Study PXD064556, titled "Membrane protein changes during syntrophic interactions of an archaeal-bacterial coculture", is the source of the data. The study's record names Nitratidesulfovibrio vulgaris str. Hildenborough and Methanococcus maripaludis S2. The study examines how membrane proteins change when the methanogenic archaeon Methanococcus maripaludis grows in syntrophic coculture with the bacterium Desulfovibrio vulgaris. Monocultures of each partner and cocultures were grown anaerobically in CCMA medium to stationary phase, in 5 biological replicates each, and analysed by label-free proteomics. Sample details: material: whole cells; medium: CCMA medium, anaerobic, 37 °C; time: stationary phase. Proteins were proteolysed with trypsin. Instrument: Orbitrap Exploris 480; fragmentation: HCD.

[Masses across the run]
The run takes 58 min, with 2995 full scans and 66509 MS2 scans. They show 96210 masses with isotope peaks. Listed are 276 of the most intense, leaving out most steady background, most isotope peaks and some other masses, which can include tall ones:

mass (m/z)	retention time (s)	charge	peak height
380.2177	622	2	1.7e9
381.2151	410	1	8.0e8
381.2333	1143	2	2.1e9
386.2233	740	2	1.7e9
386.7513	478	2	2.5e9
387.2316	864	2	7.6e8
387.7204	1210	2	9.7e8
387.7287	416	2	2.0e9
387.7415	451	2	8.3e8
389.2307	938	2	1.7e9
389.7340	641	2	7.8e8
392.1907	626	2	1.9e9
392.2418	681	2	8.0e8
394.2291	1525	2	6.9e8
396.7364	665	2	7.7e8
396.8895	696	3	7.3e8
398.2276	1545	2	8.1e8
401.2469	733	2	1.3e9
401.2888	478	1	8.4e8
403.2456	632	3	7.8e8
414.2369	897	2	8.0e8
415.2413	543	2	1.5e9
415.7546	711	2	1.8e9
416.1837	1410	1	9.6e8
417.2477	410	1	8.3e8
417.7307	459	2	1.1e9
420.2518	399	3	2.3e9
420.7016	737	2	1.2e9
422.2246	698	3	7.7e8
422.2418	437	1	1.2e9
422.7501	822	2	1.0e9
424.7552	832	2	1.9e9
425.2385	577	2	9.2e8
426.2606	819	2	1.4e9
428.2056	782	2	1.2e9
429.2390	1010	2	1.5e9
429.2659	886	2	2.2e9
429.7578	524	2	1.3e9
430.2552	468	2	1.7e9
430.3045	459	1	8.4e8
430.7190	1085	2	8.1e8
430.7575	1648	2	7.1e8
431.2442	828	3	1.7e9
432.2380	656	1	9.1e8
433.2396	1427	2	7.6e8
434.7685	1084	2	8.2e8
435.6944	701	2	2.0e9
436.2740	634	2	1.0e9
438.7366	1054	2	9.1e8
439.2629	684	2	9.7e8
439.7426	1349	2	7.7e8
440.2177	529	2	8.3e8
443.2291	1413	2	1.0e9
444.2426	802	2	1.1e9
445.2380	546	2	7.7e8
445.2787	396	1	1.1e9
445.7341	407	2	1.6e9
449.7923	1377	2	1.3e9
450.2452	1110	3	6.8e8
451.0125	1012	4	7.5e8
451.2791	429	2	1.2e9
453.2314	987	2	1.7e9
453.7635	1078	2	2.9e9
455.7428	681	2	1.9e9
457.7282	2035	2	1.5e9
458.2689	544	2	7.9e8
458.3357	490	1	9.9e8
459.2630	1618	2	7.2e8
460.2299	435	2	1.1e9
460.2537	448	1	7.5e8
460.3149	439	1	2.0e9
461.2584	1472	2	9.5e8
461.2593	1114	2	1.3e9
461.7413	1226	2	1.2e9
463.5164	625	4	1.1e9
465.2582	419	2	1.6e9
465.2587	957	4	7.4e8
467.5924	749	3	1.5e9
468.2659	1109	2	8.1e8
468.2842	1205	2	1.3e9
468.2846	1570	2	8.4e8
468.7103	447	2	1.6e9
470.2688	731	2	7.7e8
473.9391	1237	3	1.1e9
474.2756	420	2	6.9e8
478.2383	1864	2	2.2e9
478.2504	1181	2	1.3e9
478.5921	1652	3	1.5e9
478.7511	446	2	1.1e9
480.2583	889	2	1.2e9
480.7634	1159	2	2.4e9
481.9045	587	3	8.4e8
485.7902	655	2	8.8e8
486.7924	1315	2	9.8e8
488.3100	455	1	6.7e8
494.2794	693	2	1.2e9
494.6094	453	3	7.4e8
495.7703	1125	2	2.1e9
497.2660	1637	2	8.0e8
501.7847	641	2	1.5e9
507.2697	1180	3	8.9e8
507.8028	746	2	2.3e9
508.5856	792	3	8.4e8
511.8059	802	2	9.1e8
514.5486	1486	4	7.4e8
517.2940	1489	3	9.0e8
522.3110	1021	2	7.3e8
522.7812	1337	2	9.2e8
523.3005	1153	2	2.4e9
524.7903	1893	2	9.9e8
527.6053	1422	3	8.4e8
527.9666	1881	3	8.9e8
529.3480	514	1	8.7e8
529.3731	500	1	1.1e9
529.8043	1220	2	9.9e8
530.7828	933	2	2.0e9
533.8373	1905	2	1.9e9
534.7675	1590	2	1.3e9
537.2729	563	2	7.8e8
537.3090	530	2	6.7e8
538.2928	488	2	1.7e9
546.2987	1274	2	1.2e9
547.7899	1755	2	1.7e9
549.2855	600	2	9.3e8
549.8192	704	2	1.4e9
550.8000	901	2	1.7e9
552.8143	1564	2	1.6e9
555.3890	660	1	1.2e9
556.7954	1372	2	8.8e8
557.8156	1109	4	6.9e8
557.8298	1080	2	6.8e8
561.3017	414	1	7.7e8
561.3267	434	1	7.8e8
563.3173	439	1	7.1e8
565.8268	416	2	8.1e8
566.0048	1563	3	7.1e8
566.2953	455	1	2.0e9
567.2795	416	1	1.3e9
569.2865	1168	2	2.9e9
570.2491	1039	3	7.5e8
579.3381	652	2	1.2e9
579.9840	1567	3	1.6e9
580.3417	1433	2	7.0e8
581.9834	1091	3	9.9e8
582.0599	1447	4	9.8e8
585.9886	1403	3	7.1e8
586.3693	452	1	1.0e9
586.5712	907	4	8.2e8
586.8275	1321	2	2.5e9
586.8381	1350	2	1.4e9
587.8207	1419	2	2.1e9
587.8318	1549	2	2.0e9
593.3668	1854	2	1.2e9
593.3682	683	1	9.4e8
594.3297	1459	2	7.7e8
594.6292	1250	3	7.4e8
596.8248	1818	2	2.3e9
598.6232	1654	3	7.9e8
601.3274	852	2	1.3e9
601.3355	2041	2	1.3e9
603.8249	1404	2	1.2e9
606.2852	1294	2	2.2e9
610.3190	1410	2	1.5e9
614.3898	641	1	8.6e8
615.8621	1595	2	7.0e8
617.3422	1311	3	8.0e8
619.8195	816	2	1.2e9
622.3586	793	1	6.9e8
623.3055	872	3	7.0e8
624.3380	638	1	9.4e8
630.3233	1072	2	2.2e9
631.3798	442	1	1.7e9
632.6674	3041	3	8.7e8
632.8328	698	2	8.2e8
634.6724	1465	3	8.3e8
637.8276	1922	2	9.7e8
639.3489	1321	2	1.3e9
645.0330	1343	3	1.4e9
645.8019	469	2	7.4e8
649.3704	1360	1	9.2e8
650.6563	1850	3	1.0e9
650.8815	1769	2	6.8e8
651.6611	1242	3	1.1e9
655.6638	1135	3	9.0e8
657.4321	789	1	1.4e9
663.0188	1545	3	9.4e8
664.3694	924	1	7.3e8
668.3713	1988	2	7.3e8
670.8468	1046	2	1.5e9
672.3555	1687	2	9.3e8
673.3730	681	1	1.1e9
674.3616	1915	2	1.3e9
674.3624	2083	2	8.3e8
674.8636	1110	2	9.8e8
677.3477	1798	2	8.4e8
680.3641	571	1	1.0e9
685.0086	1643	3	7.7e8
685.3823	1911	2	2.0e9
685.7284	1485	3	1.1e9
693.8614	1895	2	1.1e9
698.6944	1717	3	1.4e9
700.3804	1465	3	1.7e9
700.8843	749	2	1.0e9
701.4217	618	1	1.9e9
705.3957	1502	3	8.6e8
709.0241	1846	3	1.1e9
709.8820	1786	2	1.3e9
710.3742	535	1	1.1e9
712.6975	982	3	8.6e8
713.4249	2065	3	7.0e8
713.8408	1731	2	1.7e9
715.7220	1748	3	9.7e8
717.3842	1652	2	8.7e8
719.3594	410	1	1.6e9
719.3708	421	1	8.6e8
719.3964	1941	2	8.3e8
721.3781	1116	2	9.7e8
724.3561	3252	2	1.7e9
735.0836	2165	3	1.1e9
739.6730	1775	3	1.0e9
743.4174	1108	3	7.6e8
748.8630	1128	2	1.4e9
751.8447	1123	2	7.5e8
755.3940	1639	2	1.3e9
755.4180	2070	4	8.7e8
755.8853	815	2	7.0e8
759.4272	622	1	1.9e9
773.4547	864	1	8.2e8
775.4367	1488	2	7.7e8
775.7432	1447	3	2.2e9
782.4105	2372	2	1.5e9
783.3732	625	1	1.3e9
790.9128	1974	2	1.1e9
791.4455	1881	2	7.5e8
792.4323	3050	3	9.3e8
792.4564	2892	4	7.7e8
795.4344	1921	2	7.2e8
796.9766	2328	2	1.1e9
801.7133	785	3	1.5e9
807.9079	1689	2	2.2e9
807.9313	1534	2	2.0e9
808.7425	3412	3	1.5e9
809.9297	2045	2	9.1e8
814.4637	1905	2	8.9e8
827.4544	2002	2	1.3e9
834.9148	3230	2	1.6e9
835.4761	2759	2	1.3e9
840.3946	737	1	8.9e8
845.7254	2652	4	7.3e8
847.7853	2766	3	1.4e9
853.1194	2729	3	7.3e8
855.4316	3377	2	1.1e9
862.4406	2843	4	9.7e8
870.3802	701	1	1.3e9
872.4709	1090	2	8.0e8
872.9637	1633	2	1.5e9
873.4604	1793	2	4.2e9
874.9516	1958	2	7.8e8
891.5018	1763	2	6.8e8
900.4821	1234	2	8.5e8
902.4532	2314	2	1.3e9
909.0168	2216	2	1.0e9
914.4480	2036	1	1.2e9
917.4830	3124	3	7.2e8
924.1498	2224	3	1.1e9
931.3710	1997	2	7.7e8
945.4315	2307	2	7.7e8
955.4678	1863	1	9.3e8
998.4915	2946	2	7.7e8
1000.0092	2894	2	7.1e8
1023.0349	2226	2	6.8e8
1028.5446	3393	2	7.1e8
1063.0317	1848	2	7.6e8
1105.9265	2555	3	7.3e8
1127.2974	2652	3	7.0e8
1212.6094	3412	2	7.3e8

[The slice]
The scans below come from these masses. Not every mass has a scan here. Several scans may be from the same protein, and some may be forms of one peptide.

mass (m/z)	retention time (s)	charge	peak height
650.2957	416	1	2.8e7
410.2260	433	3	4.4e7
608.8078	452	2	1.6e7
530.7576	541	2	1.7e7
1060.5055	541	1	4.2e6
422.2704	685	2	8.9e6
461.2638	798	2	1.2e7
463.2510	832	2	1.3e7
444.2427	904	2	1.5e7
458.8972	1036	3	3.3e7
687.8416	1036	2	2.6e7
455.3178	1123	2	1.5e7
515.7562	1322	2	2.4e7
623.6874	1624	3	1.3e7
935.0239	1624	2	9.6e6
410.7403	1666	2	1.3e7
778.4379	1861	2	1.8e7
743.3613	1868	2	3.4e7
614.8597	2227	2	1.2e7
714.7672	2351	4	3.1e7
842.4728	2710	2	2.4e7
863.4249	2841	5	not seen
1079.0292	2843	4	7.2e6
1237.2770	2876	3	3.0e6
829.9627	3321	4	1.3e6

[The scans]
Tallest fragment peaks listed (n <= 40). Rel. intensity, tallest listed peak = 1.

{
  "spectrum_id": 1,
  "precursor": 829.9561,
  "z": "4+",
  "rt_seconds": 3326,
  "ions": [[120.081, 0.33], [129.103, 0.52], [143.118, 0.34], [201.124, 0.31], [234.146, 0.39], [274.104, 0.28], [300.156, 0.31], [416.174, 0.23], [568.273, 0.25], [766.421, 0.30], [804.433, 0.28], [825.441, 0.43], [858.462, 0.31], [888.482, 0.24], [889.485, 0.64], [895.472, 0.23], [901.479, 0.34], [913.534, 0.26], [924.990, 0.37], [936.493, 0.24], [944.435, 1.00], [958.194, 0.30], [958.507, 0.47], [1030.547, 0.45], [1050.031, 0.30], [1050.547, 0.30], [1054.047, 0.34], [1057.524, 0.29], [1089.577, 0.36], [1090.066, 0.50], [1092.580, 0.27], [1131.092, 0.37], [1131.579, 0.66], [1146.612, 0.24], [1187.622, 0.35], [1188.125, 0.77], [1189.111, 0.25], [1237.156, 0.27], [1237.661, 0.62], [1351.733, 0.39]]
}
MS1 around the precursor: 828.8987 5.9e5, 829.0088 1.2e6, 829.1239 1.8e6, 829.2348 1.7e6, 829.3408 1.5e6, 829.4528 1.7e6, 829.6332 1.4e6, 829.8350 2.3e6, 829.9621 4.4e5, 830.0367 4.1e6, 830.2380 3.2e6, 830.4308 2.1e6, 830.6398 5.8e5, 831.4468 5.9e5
Suggested sequence: VRLPFSVNILAEEAGLAALEDTVFRSETLR [60%] or anything else [40%]
From: Histidinol-phosphate aminotransferase (hisC, Q72DA0, Nitratidesulfovibrio vulgaris), if the peptide is right
Explained peaks:
y14++: 804.43
y16++: 889.49
y19++: 1054.05
y20++: 1089.58
b8: 913.53
immonium F: 120.08

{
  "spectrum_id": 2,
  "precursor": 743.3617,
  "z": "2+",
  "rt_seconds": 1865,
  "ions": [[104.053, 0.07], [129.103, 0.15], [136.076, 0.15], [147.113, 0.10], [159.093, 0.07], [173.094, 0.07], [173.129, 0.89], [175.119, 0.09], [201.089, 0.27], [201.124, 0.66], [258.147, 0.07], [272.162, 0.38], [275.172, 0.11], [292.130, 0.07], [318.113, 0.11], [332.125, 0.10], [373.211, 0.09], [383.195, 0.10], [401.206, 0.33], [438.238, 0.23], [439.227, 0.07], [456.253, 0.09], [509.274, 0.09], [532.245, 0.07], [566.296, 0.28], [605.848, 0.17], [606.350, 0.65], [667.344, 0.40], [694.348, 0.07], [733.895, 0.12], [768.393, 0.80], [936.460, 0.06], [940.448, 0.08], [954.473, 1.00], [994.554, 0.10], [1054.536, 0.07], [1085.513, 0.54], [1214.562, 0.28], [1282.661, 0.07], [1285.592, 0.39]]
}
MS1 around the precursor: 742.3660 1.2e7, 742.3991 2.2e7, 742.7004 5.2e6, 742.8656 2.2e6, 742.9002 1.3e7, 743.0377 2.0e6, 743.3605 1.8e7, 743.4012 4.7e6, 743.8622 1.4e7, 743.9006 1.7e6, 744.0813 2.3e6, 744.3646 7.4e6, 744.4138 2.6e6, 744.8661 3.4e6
Suggested sequence: SLAEMWTTGAYQK [99%]
From: Amino acid ABC transporter, periplasmic amino acid-binding protein (DVU_2342, Q729K8, Nitratidesulfovibrio vulgaris)
Explained peaks:
y1: 147.11
y2: 275.17
y3: 438.24
y4: 509.27
y5: 566.30
y6: 667.34
y7: 768.39
y8: 954.47
y9: 1085.51
y10: 1214.56
y11: 1285.59
b2: 201.12
b3: 272.16
b4: 401.21
b5: 532.25
y1-H2O: 129.10
y2-NH3: 258.15
y8-H2O: 936.46
b4-H2O: 383.20
a2: 173.13
a4: 373.21
int AE-CO: 173.09
int AE: 201.09
int YQ: 292.13
immonium M: 104.05
immonium Y: 136.08
immonium W: 159.09

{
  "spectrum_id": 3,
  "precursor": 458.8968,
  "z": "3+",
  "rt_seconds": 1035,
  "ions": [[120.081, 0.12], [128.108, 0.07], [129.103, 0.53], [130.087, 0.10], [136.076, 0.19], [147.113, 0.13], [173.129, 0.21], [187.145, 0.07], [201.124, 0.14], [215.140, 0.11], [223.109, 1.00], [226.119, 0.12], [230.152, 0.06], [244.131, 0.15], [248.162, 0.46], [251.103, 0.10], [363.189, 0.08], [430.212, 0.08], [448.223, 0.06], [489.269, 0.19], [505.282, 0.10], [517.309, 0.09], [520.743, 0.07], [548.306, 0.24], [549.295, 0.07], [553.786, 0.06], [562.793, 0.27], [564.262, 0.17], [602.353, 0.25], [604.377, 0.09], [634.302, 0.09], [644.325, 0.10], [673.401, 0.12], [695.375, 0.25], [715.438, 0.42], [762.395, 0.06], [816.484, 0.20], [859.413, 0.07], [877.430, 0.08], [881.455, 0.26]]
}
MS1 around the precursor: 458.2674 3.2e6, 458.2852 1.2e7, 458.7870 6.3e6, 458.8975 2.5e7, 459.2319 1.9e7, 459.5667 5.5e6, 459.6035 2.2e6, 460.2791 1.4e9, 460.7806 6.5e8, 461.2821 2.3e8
Suggested sequence: SYDKWFGKDTK [99%]
From: Amino acid ABC transporter, periplasmic amino acid-binding protein (DVU_2342, Q729K8, Nitratidesulfovibrio vulgaris)
Explained peaks:
y1: 147.11
y2: 248.16
y3: 363.19
y5: 548.31
y6: 695.38
y7: 881.46
y8++: 505.28
y9++: 562.79
y10++: 644.33
b2: 251.10
b9++: 564.26
y1-H2O: 129.10
y1-NH3: 130.09
y2-H2O: 230.15
y9-H2O++: 553.79
a2: 223.11
int DK: 244.13
int DKW: 430.21
int FGKD: 448.22
immonium F: 120.08
immonium Y: 136.08
Likely co-fragmented peptide: VTLISTGPK, 2+, precursor 458.28. Ions: b2 201.12, y5 489.27, y6 602.35, y7 715.44, y8 816.48

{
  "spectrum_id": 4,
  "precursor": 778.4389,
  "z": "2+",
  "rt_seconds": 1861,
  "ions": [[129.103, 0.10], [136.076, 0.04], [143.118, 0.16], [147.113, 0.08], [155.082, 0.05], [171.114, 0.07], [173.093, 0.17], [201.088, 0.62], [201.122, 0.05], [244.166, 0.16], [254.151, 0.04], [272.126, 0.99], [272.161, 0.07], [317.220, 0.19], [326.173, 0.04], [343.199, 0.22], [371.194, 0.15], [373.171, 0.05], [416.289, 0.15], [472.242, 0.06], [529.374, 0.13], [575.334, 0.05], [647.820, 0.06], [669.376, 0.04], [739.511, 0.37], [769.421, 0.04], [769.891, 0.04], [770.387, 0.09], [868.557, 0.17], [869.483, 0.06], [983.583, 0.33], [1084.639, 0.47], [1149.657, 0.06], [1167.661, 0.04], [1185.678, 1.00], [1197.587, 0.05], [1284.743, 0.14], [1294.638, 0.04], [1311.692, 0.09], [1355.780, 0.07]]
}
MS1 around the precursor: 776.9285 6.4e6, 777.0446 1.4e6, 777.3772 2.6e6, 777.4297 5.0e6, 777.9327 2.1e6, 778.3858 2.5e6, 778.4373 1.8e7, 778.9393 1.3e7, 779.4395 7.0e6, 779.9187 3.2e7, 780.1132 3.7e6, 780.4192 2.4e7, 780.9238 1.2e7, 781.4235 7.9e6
Suggested sequence: AEAVTTDEPILVGLK [99%]
From: Amino acid ABC transporter, periplasmic amino acid-binding protein (DVU_2342, Q729K8, Nitratidesulfovibrio vulgaris)
Explained peaks:
y1: 147.11
y3: 317.22
y4: 416.29
y5: 529.37
y7: 739.51
y8: 868.56
y9: 983.58
y10: 1084.64
y11: 1185.68
y12: 1284.74
y13: 1355.78
b2: 201.09
b3: 272.13
b4: 371.19
b5: 472.24
y1-H2O: 129.10
y11-H2O: 1167.66
a2: 173.09
a4: 343.20
int AV-CO: 143.12
int AV: 171.11
int VT: 201.12
int AVT-H2O: 254.15
int AVT: 272.16

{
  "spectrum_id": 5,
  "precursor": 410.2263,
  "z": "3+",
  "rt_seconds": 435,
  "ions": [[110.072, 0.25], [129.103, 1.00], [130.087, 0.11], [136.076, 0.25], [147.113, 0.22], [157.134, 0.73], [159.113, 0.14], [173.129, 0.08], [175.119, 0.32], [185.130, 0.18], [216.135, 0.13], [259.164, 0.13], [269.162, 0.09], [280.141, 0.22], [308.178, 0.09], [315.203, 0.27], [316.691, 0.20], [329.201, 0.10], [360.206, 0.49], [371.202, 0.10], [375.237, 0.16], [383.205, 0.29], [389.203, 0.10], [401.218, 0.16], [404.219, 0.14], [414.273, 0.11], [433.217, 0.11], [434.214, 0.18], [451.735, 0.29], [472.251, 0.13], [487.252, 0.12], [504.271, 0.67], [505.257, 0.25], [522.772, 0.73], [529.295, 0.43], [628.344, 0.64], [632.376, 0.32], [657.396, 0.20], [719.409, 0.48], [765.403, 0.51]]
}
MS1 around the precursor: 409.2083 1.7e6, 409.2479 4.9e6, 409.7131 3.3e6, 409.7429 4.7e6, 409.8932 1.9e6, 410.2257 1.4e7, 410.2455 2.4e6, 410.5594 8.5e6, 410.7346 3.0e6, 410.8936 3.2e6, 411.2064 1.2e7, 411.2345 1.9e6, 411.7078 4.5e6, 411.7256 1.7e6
Suggested sequence: AIAAHHGVAPER [99%]
From: Histidinol-phosphate aminotransferase (hisC, Q72DA0, Nitratidesulfovibrio vulgaris)
Explained peaks:
y1: 175.12
y3: 401.22
y4: 472.25
y6: 628.34
y7: 765.40
y7++: 383.21
y8++: 451.74
y9++: 487.25
y10++: 522.77
b2: 185.13
a2: 157.13
parent-H2O+++: 404.22
int AAH: 280.14
immonium H: 110.07

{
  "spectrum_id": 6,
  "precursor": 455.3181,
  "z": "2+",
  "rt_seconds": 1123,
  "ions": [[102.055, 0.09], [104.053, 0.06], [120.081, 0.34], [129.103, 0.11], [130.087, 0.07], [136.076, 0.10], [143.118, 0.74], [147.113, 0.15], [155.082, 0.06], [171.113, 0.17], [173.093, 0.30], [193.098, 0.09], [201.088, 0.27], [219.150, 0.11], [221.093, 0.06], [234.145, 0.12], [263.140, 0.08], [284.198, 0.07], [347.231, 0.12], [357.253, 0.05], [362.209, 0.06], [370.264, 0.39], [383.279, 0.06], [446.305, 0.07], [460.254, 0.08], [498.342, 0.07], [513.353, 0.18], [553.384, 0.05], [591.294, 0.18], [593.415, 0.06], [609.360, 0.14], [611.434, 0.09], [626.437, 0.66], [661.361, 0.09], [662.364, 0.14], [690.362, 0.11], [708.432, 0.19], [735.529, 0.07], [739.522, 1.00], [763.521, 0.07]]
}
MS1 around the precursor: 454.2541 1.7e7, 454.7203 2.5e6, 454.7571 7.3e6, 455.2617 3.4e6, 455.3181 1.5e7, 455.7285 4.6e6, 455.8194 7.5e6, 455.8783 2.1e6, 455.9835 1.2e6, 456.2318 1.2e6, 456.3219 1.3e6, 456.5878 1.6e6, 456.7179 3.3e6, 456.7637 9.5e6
Suggested sequence: GIIIRPLK [98%]
From: Histidinol-phosphate aminotransferase (hisC, Q72DA0, Nitratidesulfovibrio vulgaris)
Explained peaks:
y1: 147.11
y3: 357.25
y4: 513.35
y5: 626.44
y6: 739.52
y6++: 370.26
b2: 171.11
b3: 284.20
b5: 553.38
b7: 763.52
y1-H2O: 129.10
y1-NH3: 130.09
a2: 143.12
a7: 735.53
int IIR: 383.28

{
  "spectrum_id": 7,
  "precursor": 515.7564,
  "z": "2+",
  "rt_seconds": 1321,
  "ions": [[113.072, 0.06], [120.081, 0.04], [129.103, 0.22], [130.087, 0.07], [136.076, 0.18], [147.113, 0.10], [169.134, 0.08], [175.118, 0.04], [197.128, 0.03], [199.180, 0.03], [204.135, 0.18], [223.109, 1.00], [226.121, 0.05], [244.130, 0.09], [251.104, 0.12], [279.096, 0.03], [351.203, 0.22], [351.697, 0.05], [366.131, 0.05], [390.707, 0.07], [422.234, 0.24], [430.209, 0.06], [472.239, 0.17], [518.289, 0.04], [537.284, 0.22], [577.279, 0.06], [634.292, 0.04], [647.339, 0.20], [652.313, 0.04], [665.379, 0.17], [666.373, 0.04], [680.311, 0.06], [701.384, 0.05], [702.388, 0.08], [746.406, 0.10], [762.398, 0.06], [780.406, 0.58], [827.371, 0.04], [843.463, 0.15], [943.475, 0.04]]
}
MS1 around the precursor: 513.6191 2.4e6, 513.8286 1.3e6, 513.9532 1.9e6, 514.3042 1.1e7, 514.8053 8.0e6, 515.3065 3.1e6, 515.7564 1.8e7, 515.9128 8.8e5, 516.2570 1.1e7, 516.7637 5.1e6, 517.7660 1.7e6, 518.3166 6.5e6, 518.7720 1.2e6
Relative to scan 3, this peptide measures about 344.17 Da lighter. Recurring here: scan 3's b2 and y1. Moved by the same mass, divided by the ion's charge: scan 3's y5 to 204.14 (y2 here), y6 to 351.20 (y3 here), y7 to 537.28 (y4 here), y9++ to 390.71 (y6++ here), y10++ to 472.24 (y7++ here).
Suggested sequence: SYDKWFGK [99%]
From: Amino acid ABC transporter, periplasmic amino acid-binding protein (DVU_2342, Q729K8, Nitratidesulfovibrio vulgaris)
Explained peaks:
y1: 147.11
y2: 204.14
y3: 351.20
y4: 537.28
y5: 665.38
y6: 780.41
y6++: 390.71
y7: 943.48
y7++: 472.24
b2: 251.10
b3: 366.13
b5: 680.31
b6: 827.37
y1-H2O: 129.10
y1-NH3: 130.09
y6-H2O: 762.40
a2: 223.11
a5: 652.31
int DK: 244.13
int YD: 279.10
int DKW: 430.21
int DKWF: 577.28
immonium F: 120.08
immonium Y: 136.08

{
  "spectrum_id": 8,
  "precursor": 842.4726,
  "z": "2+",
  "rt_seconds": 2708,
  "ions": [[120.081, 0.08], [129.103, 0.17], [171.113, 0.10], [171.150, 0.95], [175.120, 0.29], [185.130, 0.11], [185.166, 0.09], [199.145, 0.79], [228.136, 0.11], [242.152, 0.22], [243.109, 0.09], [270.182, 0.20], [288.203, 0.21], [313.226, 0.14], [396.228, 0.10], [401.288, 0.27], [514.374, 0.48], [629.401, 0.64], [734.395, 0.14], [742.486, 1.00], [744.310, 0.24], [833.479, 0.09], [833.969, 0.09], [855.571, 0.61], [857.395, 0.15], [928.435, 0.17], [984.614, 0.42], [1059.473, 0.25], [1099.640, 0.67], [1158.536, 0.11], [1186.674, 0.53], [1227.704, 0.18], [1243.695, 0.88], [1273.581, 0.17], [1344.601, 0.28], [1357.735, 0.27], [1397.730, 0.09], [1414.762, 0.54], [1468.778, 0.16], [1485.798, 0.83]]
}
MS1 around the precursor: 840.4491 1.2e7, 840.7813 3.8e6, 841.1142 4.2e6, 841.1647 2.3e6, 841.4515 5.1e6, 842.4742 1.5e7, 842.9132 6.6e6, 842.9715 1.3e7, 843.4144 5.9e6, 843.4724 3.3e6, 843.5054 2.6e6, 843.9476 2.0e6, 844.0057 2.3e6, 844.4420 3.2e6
Suggested sequence: VVAGNGSDEIIDLLIR [99%]
From: Histidinol-phosphate aminotransferase (hisC, Q72DA0, Nitratidesulfovibrio vulgaris)
Explained peaks:
y1: 175.12
y2: 288.20
y3: 401.29
y4: 514.37
y5: 629.40
y6: 742.49
y7: 855.57
y8: 984.61
y9: 1099.64
y10: 1186.67
y11: 1243.70
y12: 1357.74
y13: 1414.76
y14: 1485.80
b2: 199.15
b3: 270.18
y13-NH3: 1397.73
y14-NH3: 1468.78
y14-H2O++: 734.40
a2: 171.15
int VA: 171.11
int VAG: 228.14
int AGN: 243.11
Likely co-fragmented peptide: IAGVADVMALGMDM(ox)FK, 2+, precursor 842.91. Ions: b2 185.13, b3 242.15, y6 744.31, y7 857.40, y8 928.44, y9 1059.47, y10 1158.54, y12 1344.60

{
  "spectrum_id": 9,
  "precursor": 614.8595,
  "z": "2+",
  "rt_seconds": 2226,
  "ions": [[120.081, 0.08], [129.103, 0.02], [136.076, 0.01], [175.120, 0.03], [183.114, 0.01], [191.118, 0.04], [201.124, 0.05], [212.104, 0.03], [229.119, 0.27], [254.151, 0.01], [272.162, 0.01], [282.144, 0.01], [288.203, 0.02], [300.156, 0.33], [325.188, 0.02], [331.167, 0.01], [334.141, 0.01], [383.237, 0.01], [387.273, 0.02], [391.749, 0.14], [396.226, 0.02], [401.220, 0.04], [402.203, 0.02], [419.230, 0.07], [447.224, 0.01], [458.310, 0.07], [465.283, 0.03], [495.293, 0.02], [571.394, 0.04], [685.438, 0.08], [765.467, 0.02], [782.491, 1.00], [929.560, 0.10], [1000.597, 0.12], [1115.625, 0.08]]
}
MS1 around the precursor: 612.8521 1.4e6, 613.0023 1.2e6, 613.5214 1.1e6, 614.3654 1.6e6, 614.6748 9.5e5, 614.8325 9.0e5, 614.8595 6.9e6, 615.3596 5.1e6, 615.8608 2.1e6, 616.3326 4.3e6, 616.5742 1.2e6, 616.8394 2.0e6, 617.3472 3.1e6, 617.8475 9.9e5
Suggested sequence: LDAFPNIAVLR [99%]
From: Histidinol-phosphate aminotransferase (hisC, Q72DA0, Nitratidesulfovibrio vulgaris)
Explained peaks:
y1: 175.12
y2: 288.20
y3: 387.27
y4: 458.31
y5: 571.39
y6: 685.44
y7: 782.49
y7++: 391.75
y8: 929.56
y8++: 465.28
y9: 1000.60
y10: 1115.63
b2: 229.12
b3: 300.16
b4: 447.22
y7-NH3: 765.47
y7-NH3++: 383.24
b3-H2O: 282.14
a2: 201.12
a3: 272.16
a4: 419.23
int PN: 212.10
int PNI: 325.19
int DAF: 334.14
int PNIA: 396.23
int PNIAV: 495.29
immonium F: 120.08

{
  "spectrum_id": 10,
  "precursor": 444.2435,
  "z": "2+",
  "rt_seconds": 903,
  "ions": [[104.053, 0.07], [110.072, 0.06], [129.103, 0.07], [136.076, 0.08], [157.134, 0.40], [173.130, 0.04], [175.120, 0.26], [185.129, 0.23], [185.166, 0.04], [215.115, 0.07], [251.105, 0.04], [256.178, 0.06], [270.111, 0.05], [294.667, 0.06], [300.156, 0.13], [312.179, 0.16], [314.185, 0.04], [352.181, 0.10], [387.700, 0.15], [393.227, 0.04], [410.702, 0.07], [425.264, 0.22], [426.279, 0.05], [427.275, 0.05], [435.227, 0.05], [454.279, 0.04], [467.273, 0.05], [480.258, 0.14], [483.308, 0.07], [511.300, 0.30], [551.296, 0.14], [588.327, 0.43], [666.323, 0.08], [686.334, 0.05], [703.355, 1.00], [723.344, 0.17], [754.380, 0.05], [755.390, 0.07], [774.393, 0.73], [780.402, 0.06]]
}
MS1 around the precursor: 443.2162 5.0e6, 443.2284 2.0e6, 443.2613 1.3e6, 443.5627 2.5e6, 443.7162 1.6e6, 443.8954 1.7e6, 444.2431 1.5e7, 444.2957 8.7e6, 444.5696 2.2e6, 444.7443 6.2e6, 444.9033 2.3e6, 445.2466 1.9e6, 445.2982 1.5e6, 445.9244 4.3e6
Suggested sequence: LADYLHR [99%]
From: Histidinol-phosphate aminotransferase (hisC, Q72DA0, Nitratidesulfovibrio vulgaris)
Explained peaks:
y1: 175.12
y2: 312.18
y3: 425.26
y4: 588.33
y4++: 294.67
y5: 703.36
y5++: 352.18
y6: 774.39
y6++: 387.70
b2: 185.13
b3: 300.16
y5-NH3: 686.33
a2: 157.13
immonium H: 110.07
immonium Y: 136.08
Likely co-fragmented peptide: RVPTGPGDASFAR, 3+, precursor 444.24. Ions: b2 256.18, y3 393.23, b4 454.28, y4 480.26, b5 511.30, y5 551.30, y6 666.32, y7 723.34, b8 780.40

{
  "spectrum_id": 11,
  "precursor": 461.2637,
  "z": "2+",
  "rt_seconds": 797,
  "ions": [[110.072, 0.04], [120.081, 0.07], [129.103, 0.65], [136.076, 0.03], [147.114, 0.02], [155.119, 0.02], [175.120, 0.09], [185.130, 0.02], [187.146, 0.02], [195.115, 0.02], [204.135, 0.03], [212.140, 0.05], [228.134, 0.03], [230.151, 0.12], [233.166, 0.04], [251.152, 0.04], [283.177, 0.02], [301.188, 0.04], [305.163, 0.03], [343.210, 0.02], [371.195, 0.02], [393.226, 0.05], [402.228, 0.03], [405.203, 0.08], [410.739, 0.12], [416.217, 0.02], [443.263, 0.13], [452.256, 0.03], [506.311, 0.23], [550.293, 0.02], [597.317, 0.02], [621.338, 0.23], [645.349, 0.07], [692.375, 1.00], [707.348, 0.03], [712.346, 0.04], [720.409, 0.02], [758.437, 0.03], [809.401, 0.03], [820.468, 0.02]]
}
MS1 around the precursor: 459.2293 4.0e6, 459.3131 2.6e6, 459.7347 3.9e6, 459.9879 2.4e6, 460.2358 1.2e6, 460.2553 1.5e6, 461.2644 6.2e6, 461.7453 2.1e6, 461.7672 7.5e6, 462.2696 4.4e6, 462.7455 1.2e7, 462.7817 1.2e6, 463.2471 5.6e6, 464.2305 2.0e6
Suggested sequence: TKADLAFR [99%]
From: Histidinol-phosphate aminotransferase (hisC, Q72DA0, Nitratidesulfovibrio vulgaris)
Explained peaks:
y1: 175.12
y3: 393.23
y4: 506.31
y5: 621.34
y6: 692.38
y7: 820.47
y7++: 410.74
b2: 230.15
b3: 301.19
b4: 416.22
y2-NH3: 305.16
y7-NH3++: 402.23
b2-H2O: 212.14
b3-H2O: 283.18
parent-H2O++: 452.26
int LA: 185.13
int ADLA: 371.20
immonium F: 120.08

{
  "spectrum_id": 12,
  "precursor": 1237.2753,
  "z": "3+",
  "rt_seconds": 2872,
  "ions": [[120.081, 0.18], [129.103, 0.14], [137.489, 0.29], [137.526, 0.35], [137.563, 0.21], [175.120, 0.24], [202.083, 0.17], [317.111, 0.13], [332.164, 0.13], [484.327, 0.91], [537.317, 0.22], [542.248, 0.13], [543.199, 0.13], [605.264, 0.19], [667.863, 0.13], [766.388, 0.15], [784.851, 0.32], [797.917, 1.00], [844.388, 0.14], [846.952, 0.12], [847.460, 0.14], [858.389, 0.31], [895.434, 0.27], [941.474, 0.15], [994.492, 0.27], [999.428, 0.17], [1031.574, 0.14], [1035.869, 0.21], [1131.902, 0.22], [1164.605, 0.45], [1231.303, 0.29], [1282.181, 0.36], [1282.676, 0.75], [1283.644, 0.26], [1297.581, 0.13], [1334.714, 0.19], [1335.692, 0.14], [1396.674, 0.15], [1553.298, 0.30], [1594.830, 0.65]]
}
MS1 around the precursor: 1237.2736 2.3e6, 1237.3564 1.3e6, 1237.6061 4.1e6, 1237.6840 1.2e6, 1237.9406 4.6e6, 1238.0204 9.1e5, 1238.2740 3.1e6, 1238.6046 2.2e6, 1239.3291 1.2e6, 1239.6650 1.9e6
Suggested sequence: NSDPEPDKWDIVGDFIASEPYGLGLVENDSKFR [90%]
From: Amino acid ABC transporter, periplasmic amino acid-binding protein (DVU_2342, Q729K8, Nitratidesulfovibrio vulgaris)
Explained peaks:
y1: 175.12
y4: 537.32
y6: 766.39
y7: 895.43
y8: 994.49
y10: 1164.61
y12: 1334.71
y12++: 667.86
y14: 1594.83
y14++: 797.92
y17++: 941.47
y30+++: 1131.90
b2: 202.08
b3: 317.11
b11: 1297.58
b14++: 784.85
b15++: 858.39
immonium F: 120.08

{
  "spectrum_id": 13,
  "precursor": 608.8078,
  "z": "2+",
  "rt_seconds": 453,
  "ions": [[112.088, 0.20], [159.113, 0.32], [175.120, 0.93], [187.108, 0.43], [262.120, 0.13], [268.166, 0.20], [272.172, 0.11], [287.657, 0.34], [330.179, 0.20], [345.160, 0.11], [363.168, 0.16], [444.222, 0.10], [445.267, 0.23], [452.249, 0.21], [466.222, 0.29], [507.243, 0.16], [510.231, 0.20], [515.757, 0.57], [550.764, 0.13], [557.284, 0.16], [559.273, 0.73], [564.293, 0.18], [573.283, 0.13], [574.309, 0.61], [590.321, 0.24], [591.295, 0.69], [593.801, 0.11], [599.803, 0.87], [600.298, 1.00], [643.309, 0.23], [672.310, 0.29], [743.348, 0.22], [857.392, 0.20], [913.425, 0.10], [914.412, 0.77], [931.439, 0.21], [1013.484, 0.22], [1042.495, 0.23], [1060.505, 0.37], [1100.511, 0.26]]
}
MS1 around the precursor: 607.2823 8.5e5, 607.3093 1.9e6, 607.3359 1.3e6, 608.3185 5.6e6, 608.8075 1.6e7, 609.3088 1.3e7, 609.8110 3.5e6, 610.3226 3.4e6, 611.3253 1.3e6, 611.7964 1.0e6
Suggested sequence: VSVGNADENRR [99%]
From: Histidinol-phosphate aminotransferase (hisC, Q72DA0, Nitratidesulfovibrio vulgaris)
Explained peaks:
y1: 175.12
y3: 445.27
y4: 574.31
y8: 931.44
y8++: 466.22
y9++: 515.76
y10++: 559.27
b2: 187.11
b7: 643.31
b10: 1042.50
y4-NH3: 557.28
y5-NH3: 672.31
y6-NH3: 743.35
y7-NH3: 857.39
y8-H2O: 913.43
y8-NH3: 914.41
y9-NH3: 1013.48
y9-NH3++: 507.24
y10-NH3: 1100.51
y10-NH3++: 550.76
b3-H2O: 268.17
a2: 159.11
parent-H2O++: 599.80
parent-NH3++: 600.30
immonium R-NH3: 112.09

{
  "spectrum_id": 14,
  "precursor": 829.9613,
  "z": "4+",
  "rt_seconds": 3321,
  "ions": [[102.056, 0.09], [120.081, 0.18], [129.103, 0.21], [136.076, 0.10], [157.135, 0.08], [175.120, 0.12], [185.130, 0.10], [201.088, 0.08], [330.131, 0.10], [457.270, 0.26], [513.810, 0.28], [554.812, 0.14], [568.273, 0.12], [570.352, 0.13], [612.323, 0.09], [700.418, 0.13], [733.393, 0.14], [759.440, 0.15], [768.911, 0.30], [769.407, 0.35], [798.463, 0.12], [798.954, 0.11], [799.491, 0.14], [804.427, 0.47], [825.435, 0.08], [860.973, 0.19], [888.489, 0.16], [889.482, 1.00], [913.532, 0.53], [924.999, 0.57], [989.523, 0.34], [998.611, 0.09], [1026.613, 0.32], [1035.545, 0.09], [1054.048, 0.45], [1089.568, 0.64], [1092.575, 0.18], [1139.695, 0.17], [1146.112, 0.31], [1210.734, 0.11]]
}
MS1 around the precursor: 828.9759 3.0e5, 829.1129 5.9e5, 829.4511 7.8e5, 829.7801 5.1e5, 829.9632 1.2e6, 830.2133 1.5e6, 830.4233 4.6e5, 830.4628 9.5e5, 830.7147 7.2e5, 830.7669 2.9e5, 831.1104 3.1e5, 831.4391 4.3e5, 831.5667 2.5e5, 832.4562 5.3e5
Suggested sequence: VRLPFSVNILAEEAGLAALEDTVFRSETLR [99%]
From: Histidinol-phosphate aminotransferase (hisC, Q72DA0, Nitratidesulfovibrio vulgaris)
Explained peaks:
y1: 175.12
y9++: 554.81
y10++: 612.32
y12++: 733.39
y13++: 768.91
y14++: 804.43
y15++: 860.97
y16++: 889.48
y17++: 925.00
y18++: 989.52
y19++: 1054.05
y20++: 1089.57
y21++: 1146.11
b6: 700.42
b7: 799.49
b8: 913.53
b8++: 457.27
b9: 1026.61
b9++: 513.81
b10: 1139.70
b10++: 570.35
b11: 1210.73
b15++: 798.95
b2-NH3++: 120.08
int LA-CO: 157.14
int LA: 185.13
int AE: 201.09
int AEE: 330.13
immonium E: 102.06
y13++ iso1: 769.41

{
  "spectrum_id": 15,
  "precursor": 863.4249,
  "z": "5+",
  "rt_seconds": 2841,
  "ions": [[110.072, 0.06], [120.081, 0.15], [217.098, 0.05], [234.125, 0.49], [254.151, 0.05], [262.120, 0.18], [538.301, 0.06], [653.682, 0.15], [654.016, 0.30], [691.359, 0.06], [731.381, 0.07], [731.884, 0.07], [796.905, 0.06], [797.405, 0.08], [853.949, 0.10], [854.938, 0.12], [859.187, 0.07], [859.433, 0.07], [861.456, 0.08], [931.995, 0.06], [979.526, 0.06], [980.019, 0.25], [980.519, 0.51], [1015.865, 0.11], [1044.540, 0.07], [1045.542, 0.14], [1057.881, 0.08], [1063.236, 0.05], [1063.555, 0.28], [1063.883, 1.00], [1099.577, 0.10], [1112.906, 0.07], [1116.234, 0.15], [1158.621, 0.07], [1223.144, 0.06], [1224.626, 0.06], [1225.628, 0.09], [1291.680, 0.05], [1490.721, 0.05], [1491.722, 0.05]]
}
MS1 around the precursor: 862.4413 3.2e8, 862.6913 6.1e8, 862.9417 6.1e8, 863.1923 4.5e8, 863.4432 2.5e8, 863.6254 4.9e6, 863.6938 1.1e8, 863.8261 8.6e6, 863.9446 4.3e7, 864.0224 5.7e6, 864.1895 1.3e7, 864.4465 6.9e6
Suggested sequence: NSDPEPDKWDIVGDFIASEPYGLGLVENDSKFRDFVNK [60%] or anything else [40%]
From: Amino acid ABC transporter, periplasmic amino acid-binding protein (DVU_2342, Q729K8, Nitratidesulfovibrio vulgaris), if the peptide is right
Explained peaks:
y4++: 254.15
y19++: 1099.58
y16-H2O++: 932.00
immonium F: 120.08

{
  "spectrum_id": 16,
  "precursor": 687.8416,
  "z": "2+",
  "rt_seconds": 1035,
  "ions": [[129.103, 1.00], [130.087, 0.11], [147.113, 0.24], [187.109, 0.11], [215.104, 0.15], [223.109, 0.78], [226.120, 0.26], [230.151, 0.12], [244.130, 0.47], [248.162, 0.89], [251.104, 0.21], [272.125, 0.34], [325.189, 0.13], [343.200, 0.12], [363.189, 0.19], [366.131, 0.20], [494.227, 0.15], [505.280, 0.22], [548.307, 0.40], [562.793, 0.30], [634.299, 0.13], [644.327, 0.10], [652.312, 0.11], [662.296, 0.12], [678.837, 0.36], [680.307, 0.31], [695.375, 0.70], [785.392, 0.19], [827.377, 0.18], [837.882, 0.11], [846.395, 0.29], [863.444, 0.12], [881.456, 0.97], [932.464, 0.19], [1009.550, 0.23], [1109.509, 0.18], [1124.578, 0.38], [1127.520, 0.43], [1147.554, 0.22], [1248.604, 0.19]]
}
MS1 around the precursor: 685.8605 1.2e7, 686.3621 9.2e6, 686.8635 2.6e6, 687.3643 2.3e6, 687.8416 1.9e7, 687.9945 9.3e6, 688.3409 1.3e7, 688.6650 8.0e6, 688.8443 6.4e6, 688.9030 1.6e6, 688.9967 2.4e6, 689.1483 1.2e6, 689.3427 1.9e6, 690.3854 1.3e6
Same neutral mass as scan 3, in a different charge state and at about the same time. Shared peaks include that scan's y2, y3, y5, y6, y7, y8++, y9++ and y10++.
Suggested sequence: SYDKWFGKDTK [99%]
From: Amino acid ABC transporter, periplasmic amino acid-binding protein (DVU_2342, Q729K8, Nitratidesulfovibrio vulgaris)
Explained peaks:
y1: 147.11
y2: 248.16
y3: 363.19
y5: 548.31
y6: 695.38
y7: 881.46
y8: 1009.55
y8++: 505.28
y9: 1124.58
y9++: 562.79
y10++: 644.33
b2: 251.10
b3: 366.13
b4: 494.23
b5: 680.31
b6: 827.38
b9: 1127.52
y1-H2O: 129.10
y1-NH3: 130.09
y2-H2O: 230.15
y7-H2O: 863.44
b5-H2O: 662.30
b9-H2O: 1109.51
a2: 223.11
a5: 652.31
parent-H2O++: 678.84
int DK: 244.13
Likely co-fragmented peptide: VDGVSGNNATSQFVGHDTTR, 3+, precursor 688.00. Ions: b2 215.10, b3 272.13, y7 785.39, y8 932.46, y10 1147.55, y11 1248.60

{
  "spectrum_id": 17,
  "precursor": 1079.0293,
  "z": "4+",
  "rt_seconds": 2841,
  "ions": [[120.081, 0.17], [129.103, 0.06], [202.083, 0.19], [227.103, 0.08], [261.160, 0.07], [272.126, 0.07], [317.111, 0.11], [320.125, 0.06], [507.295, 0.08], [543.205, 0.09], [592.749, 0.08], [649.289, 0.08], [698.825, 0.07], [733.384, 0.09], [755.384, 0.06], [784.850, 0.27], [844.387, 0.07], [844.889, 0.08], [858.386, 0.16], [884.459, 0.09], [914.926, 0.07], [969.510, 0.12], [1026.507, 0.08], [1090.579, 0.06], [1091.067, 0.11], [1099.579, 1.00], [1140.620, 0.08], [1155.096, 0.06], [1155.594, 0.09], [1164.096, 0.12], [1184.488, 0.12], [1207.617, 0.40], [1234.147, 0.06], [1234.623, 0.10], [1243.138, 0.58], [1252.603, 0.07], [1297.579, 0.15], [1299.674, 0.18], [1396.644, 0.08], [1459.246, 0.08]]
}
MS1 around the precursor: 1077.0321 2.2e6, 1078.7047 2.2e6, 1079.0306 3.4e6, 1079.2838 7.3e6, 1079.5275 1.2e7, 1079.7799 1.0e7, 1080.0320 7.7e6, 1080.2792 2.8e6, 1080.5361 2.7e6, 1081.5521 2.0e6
Against scan 12, this peptide measures about 603.28 Da heavier. Recurring here: scan 12's b2, b3, b11, b14++ and b15++. Shifted by that mass, divided by the ion's charge: that scan's y4 to 1140.62 (y9 here), y12++ to 969.51 (y17++ here), y14++ to 1099.58 (y19++ here), y17++ to 1243.14 (y22++ here).
Suggested sequence: NSDPEPDKWDIVGDFIASEPYGLGLVENDSKFRDFVNK [90%]
From: Amino acid ABC transporter, periplasmic amino acid-binding protein (DVU_2342, Q729K8, Nitratidesulfovibrio vulgaris)
Explained peaks:
y2: 261.16
y4: 507.30
y9: 1140.62
y15++: 884.46
y17++: 969.51
y19++: 1099.58
y19+++: 733.38
y20++: 1164.10
y21++: 1207.62
y22++: 1243.14
y23++: 1299.67
y26++: 1459.25
b2: 202.08
b3: 317.11
b5: 543.21
b10: 1184.49
b10++: 592.75
b11: 1297.58
b11++: 649.29
b12: 1396.64
b12++: 698.83
b14++: 784.85
b15++: 858.39
b16++: 914.93
y1-H2O: 129.10
y19-H2O++: 1090.58
y19-NH3++: 1091.07
y20-H2O++: 1155.10
y20-NH3++: 1155.59
y22-NH3++: 1234.62
int PE: 227.10
int VGD: 272.13
int GDF: 320.13
immonium F: 120.08

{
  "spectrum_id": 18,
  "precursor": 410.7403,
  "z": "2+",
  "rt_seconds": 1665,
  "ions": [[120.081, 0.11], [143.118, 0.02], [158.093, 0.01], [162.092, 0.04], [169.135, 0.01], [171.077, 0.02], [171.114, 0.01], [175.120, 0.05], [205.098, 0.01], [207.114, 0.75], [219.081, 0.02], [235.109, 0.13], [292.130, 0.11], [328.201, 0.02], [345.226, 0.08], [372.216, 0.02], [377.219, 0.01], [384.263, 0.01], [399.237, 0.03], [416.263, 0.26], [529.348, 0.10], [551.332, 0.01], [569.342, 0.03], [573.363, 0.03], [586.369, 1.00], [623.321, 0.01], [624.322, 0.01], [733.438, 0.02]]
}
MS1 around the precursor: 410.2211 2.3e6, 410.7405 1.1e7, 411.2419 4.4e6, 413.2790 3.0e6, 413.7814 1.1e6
Suggested sequence: SFGLAGLR [99%]
From: Histidinol-phosphate aminotransferase (hisC, Q72DA0, Nitratidesulfovibrio vulgaris)
Explained peaks:
y1: 175.12
y3: 345.23
y4: 416.26
y5: 529.35
y6: 586.37
y7: 733.44
b2: 235.11
b3: 292.13
y1-NH3: 158.09
y3-NH3: 328.20
y4-NH3: 399.24
y6-NH3: 569.34
a2: 207.11
int GL-CO: 143.12
int GL: 171.11
int FG: 205.10
immonium F: 120.08

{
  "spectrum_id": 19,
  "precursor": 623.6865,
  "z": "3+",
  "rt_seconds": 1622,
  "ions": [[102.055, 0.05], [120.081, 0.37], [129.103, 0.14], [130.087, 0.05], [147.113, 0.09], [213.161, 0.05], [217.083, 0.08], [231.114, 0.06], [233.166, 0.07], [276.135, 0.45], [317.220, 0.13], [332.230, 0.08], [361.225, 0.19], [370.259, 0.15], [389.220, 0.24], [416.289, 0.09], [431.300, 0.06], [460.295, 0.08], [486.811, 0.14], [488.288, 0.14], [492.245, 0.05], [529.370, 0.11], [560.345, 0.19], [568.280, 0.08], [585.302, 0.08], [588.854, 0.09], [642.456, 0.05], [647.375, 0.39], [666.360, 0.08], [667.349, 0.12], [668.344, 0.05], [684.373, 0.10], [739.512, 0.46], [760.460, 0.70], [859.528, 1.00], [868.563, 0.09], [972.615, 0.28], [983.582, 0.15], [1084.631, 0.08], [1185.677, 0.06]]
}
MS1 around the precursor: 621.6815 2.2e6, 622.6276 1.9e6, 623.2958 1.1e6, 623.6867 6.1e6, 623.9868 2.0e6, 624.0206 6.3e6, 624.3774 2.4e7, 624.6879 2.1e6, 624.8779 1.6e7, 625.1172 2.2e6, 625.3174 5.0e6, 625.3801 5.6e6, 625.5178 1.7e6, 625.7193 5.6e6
Relative to scan 4, the neutral mass is about 313.17 Da heavier. Recurring here: scan 4's y3, y4, y5, y7, y8, y9, y10 and y11. Moved by the same mass: that scan's b3 to 585.30 (b6 here), b4 to 684.37 (b7 here).
Suggested sequence: QGKAEAVTTDEPILVGLK [99%]
From: Amino acid ABC transporter, periplasmic amino acid-binding protein (DVU_2342, Q729K8, Nitratidesulfovibrio vulgaris)
Explained peaks:
y1: 147.11
y3: 317.22
y4: 416.29
y5: 529.37
y6: 642.46
y7: 739.51
y7++: 370.26
y8: 868.56
y9: 983.58
y10: 1084.63
y11: 1185.68
b6: 585.30
b7: 684.37
y1-H2O: 129.10
y1-NH3: 130.09
b6-NH3: 568.28
b7-H2O: 666.36
b7-NH3: 667.35
b10-H2O++: 492.25
immonium E: 102.06
Likely co-fragmented peptide: AGFIVLSEVGKK, 2+, precursor 624.38. Ions: b3 276.14, y3 332.23, b4 389.22, y4 431.30, b5 488.29, y5 560.35, y6 647.38, y7 760.46, y8 859.53, y9 972.62

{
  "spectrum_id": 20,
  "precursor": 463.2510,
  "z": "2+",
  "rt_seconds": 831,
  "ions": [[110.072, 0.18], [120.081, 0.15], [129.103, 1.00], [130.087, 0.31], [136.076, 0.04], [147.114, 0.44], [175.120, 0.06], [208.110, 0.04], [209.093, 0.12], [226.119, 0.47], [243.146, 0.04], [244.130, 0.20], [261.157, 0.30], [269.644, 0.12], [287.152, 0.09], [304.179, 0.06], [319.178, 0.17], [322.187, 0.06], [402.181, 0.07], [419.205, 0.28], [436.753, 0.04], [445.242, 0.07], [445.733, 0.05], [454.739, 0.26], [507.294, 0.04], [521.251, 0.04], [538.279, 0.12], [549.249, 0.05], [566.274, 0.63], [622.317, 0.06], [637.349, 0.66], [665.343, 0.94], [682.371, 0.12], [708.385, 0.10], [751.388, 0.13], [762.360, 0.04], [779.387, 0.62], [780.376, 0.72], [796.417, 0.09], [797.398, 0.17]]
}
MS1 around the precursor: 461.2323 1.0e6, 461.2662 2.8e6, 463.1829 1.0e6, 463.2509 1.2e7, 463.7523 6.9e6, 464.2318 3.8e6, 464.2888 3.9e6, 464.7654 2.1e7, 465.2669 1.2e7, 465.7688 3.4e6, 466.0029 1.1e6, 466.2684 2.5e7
Suggested sequence: FRDFVNK [99%]
From: Amino acid ABC transporter, periplasmic amino acid-binding protein (DVU_2342, Q729K8, Nitratidesulfovibrio vulgaris)
Explained peaks:
y1: 147.11
y2: 261.16
y4: 507.29
y5: 622.32
b2: 304.18
b3: 419.21
b4: 566.27
b5: 665.34
b6: 779.39
y1-H2O: 129.10
y1-NH3: 130.09
y2-H2O: 243.15
y2-NH3: 244.13
b2-NH3: 287.15
b3-NH3: 402.18
b4-NH3: 549.25
b6-NH3: 762.36
a4: 538.28
a5: 637.35
a6: 751.39
parent-NH3++: 454.74
immonium F: 120.08

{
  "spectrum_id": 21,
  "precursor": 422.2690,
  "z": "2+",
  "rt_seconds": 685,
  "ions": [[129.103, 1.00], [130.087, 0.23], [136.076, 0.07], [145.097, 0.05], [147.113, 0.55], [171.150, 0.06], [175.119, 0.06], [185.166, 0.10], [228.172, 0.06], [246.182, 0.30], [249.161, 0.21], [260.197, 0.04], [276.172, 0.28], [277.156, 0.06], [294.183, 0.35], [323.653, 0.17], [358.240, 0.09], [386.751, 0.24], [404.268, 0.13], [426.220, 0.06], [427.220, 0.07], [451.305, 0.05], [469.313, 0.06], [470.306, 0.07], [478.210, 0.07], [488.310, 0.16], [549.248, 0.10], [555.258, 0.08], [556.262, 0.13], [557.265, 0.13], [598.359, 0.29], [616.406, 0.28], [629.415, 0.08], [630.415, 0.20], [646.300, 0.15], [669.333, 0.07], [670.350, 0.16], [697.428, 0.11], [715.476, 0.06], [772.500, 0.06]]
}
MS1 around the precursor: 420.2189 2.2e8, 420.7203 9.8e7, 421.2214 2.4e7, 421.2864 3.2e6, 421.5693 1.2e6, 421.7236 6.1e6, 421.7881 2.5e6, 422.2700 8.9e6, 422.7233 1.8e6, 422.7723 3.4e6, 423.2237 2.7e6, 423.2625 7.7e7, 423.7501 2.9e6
Suggested sequence: AGVKLEVK [99%]
From: Amino acid ABC transporter, periplasmic amino acid-binding protein (DVU_2342, Q729K8, Nitratidesulfovibrio vulgaris)
Explained peaks:
y1: 147.11
y2: 246.18
y4: 488.31
y5: 616.41
y6: 715.48
y6++: 358.24
y7: 772.50
y7++: 386.75
b5: 469.31
b6: 598.36
b7: 697.43
y1-H2O: 129.10
y1-NH3: 130.09
y2-H2O: 228.17
b5-H2O: 451.31

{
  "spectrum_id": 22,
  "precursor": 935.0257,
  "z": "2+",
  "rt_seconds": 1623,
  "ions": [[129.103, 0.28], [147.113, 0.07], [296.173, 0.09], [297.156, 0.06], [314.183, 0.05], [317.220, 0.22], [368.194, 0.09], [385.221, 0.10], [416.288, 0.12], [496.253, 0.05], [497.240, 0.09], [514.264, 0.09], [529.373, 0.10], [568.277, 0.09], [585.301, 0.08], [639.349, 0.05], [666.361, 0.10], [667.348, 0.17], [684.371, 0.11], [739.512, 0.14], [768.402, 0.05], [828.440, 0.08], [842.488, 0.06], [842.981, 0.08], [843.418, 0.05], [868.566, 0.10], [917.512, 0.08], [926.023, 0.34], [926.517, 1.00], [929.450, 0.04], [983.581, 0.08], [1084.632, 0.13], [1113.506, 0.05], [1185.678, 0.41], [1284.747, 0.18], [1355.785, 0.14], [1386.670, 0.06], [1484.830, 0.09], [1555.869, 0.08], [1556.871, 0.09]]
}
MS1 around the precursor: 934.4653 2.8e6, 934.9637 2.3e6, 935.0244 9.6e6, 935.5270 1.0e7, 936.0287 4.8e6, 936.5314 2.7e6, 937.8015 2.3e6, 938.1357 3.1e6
The same neutral mass as scan 19, in a different charge state and at about the same time. Recurring here: scan 19's y1, y3, y4, y5, y7, y9, y10 and y11.
Suggested sequence: QGKAEAVTTDEPILVGLK [99%]
From: Amino acid ABC transporter, periplasmic amino acid-binding protein (DVU_2342, Q729K8, Nitratidesulfovibrio vulgaris)
Explained peaks:
y1: 147.11
y3: 317.22
y4: 416.29
y5: 529.37
y7: 739.51
y9: 983.58
y10: 1084.63
y11: 1185.68
y12: 1284.75
y13: 1355.79
y14: 1484.83
y15: 1555.87
y16++: 842.49
b3: 314.18
b4: 385.22
b5: 514.26
b6: 585.30
b7: 684.37
y1-H2O: 129.10
b3-H2O: 296.17
b3-NH3: 297.16
b4-NH3: 368.19
b5-H2O: 496.25
b5-NH3: 497.24
b6-NH3: 568.28
b7-H2O: 666.36
b7-NH3: 667.35
b11-NH3: 1113.51
parent-H2O++: 926.02
parent-NH3++: 926.52
y15 iso1: 1556.87

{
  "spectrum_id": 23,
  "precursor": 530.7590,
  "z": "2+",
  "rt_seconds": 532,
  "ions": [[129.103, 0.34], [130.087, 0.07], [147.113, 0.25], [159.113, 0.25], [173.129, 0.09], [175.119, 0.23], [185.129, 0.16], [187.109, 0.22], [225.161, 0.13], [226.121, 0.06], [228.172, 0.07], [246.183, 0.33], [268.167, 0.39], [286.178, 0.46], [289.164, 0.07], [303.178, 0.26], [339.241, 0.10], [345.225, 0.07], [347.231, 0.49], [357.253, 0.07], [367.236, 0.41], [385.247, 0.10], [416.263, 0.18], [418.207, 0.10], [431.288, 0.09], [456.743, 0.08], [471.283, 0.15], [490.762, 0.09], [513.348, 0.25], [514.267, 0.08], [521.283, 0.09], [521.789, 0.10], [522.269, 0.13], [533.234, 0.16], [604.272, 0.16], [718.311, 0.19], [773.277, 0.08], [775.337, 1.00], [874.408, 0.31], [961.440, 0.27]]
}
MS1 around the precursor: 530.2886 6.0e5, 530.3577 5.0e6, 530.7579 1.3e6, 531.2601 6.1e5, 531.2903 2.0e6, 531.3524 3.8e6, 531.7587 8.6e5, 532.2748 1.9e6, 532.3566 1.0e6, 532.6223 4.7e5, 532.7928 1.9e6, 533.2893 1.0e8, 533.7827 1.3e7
Against scan 13, this peptide measures about 156.10 Da lighter. The peaks in common include scan 13's b2 and y1. Moved by the same mass: that scan's y3 to 289.16 (y2 here), y4 to 418.21 (y3 here), y8 to 775.34 (y7 here).
Suggested sequence: VSVGNADENR [99%]
From: Histidinol-phosphate aminotransferase (hisC, Q72DA0, Nitratidesulfovibrio vulgaris)
Explained peaks:
y1: 175.12
y2: 289.16
y3: 418.21
y4: 533.23
y5: 604.27
y6: 718.31
y7: 775.34
y8: 874.41
y9: 961.44
b2: 187.11
b3: 286.18
b3-H2O: 268.17
a2: 159.11

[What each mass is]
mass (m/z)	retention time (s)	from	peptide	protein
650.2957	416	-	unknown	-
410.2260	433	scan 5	AIAAHHGVAPER	hisC
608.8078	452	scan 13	VSVGNADENRR	hisC
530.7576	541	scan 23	VSVGNADENR	hisC
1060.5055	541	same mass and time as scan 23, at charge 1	VSVGNADENR	hisC
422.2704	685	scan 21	AGVKLEVK	Amino acid ABC transporter, periplasmic amino acid-binding protein (Q729K8)
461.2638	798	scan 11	TKADLAFR	hisC
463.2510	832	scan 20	FRDFVNK	Amino acid ABC transporter, periplasmic amino acid-binding protein (Q729K8)
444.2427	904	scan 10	LADYLHR	hisC
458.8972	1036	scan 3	SYDKWFGKDTK	Amino acid ABC transporter, periplasmic amino acid-binding protein (Q729K8)
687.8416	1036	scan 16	SYDKWFGKDTK	Amino acid ABC transporter, periplasmic amino acid-binding protein (Q729K8)
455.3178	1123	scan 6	GIIIRPLK	hisC
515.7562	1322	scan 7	SYDKWFGK	Amino acid ABC transporter, periplasmic amino acid-binding protein (Q729K8)
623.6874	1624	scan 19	QGKAEAVTTDEPILVGLK	Amino acid ABC transporter, periplasmic amino acid-binding protein (Q729K8)
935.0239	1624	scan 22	QGKAEAVTTDEPILVGLK	Amino acid ABC transporter, periplasmic amino acid-binding protein (Q729K8)
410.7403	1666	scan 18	SFGLAGLR	hisC
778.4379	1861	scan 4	AEAVTTDEPILVGLK	Amino acid ABC transporter, periplasmic amino acid-binding protein (Q729K8)
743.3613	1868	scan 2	SLAEMWTTGAYQK	Amino acid ABC transporter, periplasmic amino acid-binding protein (Q729K8)
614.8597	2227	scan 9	LDAFPNIAVLR	hisC
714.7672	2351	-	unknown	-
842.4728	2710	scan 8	VVAGNGSDEIIDLLIR	hisC
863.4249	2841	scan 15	NSDPEPDKWDIVGDFIASEPYGLGLVENDSKFRDFVNK (uncertain)	Amino acid ABC transporter, periplasmic amino acid-binding protein (Q729K8), if the peptide is right
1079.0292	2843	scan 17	NSDPEPDKWDIVGDFIASEPYGLGLVENDSKFRDFVNK	Amino acid ABC transporter, periplasmic amino acid-binding protein (Q729K8)
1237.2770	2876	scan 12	NSDPEPDKWDIVGDFIASEPYGLGLVENDSKFR	Amino acid ABC transporter, periplasmic amino acid-binding protein (Q729K8)
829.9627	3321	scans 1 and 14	VRLPFSVNILAEEAGLAALEDTVFRSETLR	hisC

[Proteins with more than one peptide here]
- Scans 2, 3, 4, 7, 12, 16, 17, 19, 20, 21 and 22: 9 peptides of Amino acid ABC transporter, periplasmic amino acid-binding protein (DVU_2342, Q729K8, Nitratidesulfovibrio vulgaris). These scans cover residues 70-77 and 178-257 of its 270 residues. Scan 15 may belong here too.
- Scans 5, 6, 8, 9, 10, 11, 13, 14, 18 and 23: 10 peptides of Histidinol-phosphate aminotransferase (hisC, Q72DA0, Nitratidesulfovibrio vulgaris). These scans cover residues 62-69, 81-108, 219-229, 234-241, 251-287, 334-341 and 351-361 of its 373 residues. Scan 1 may belong here too.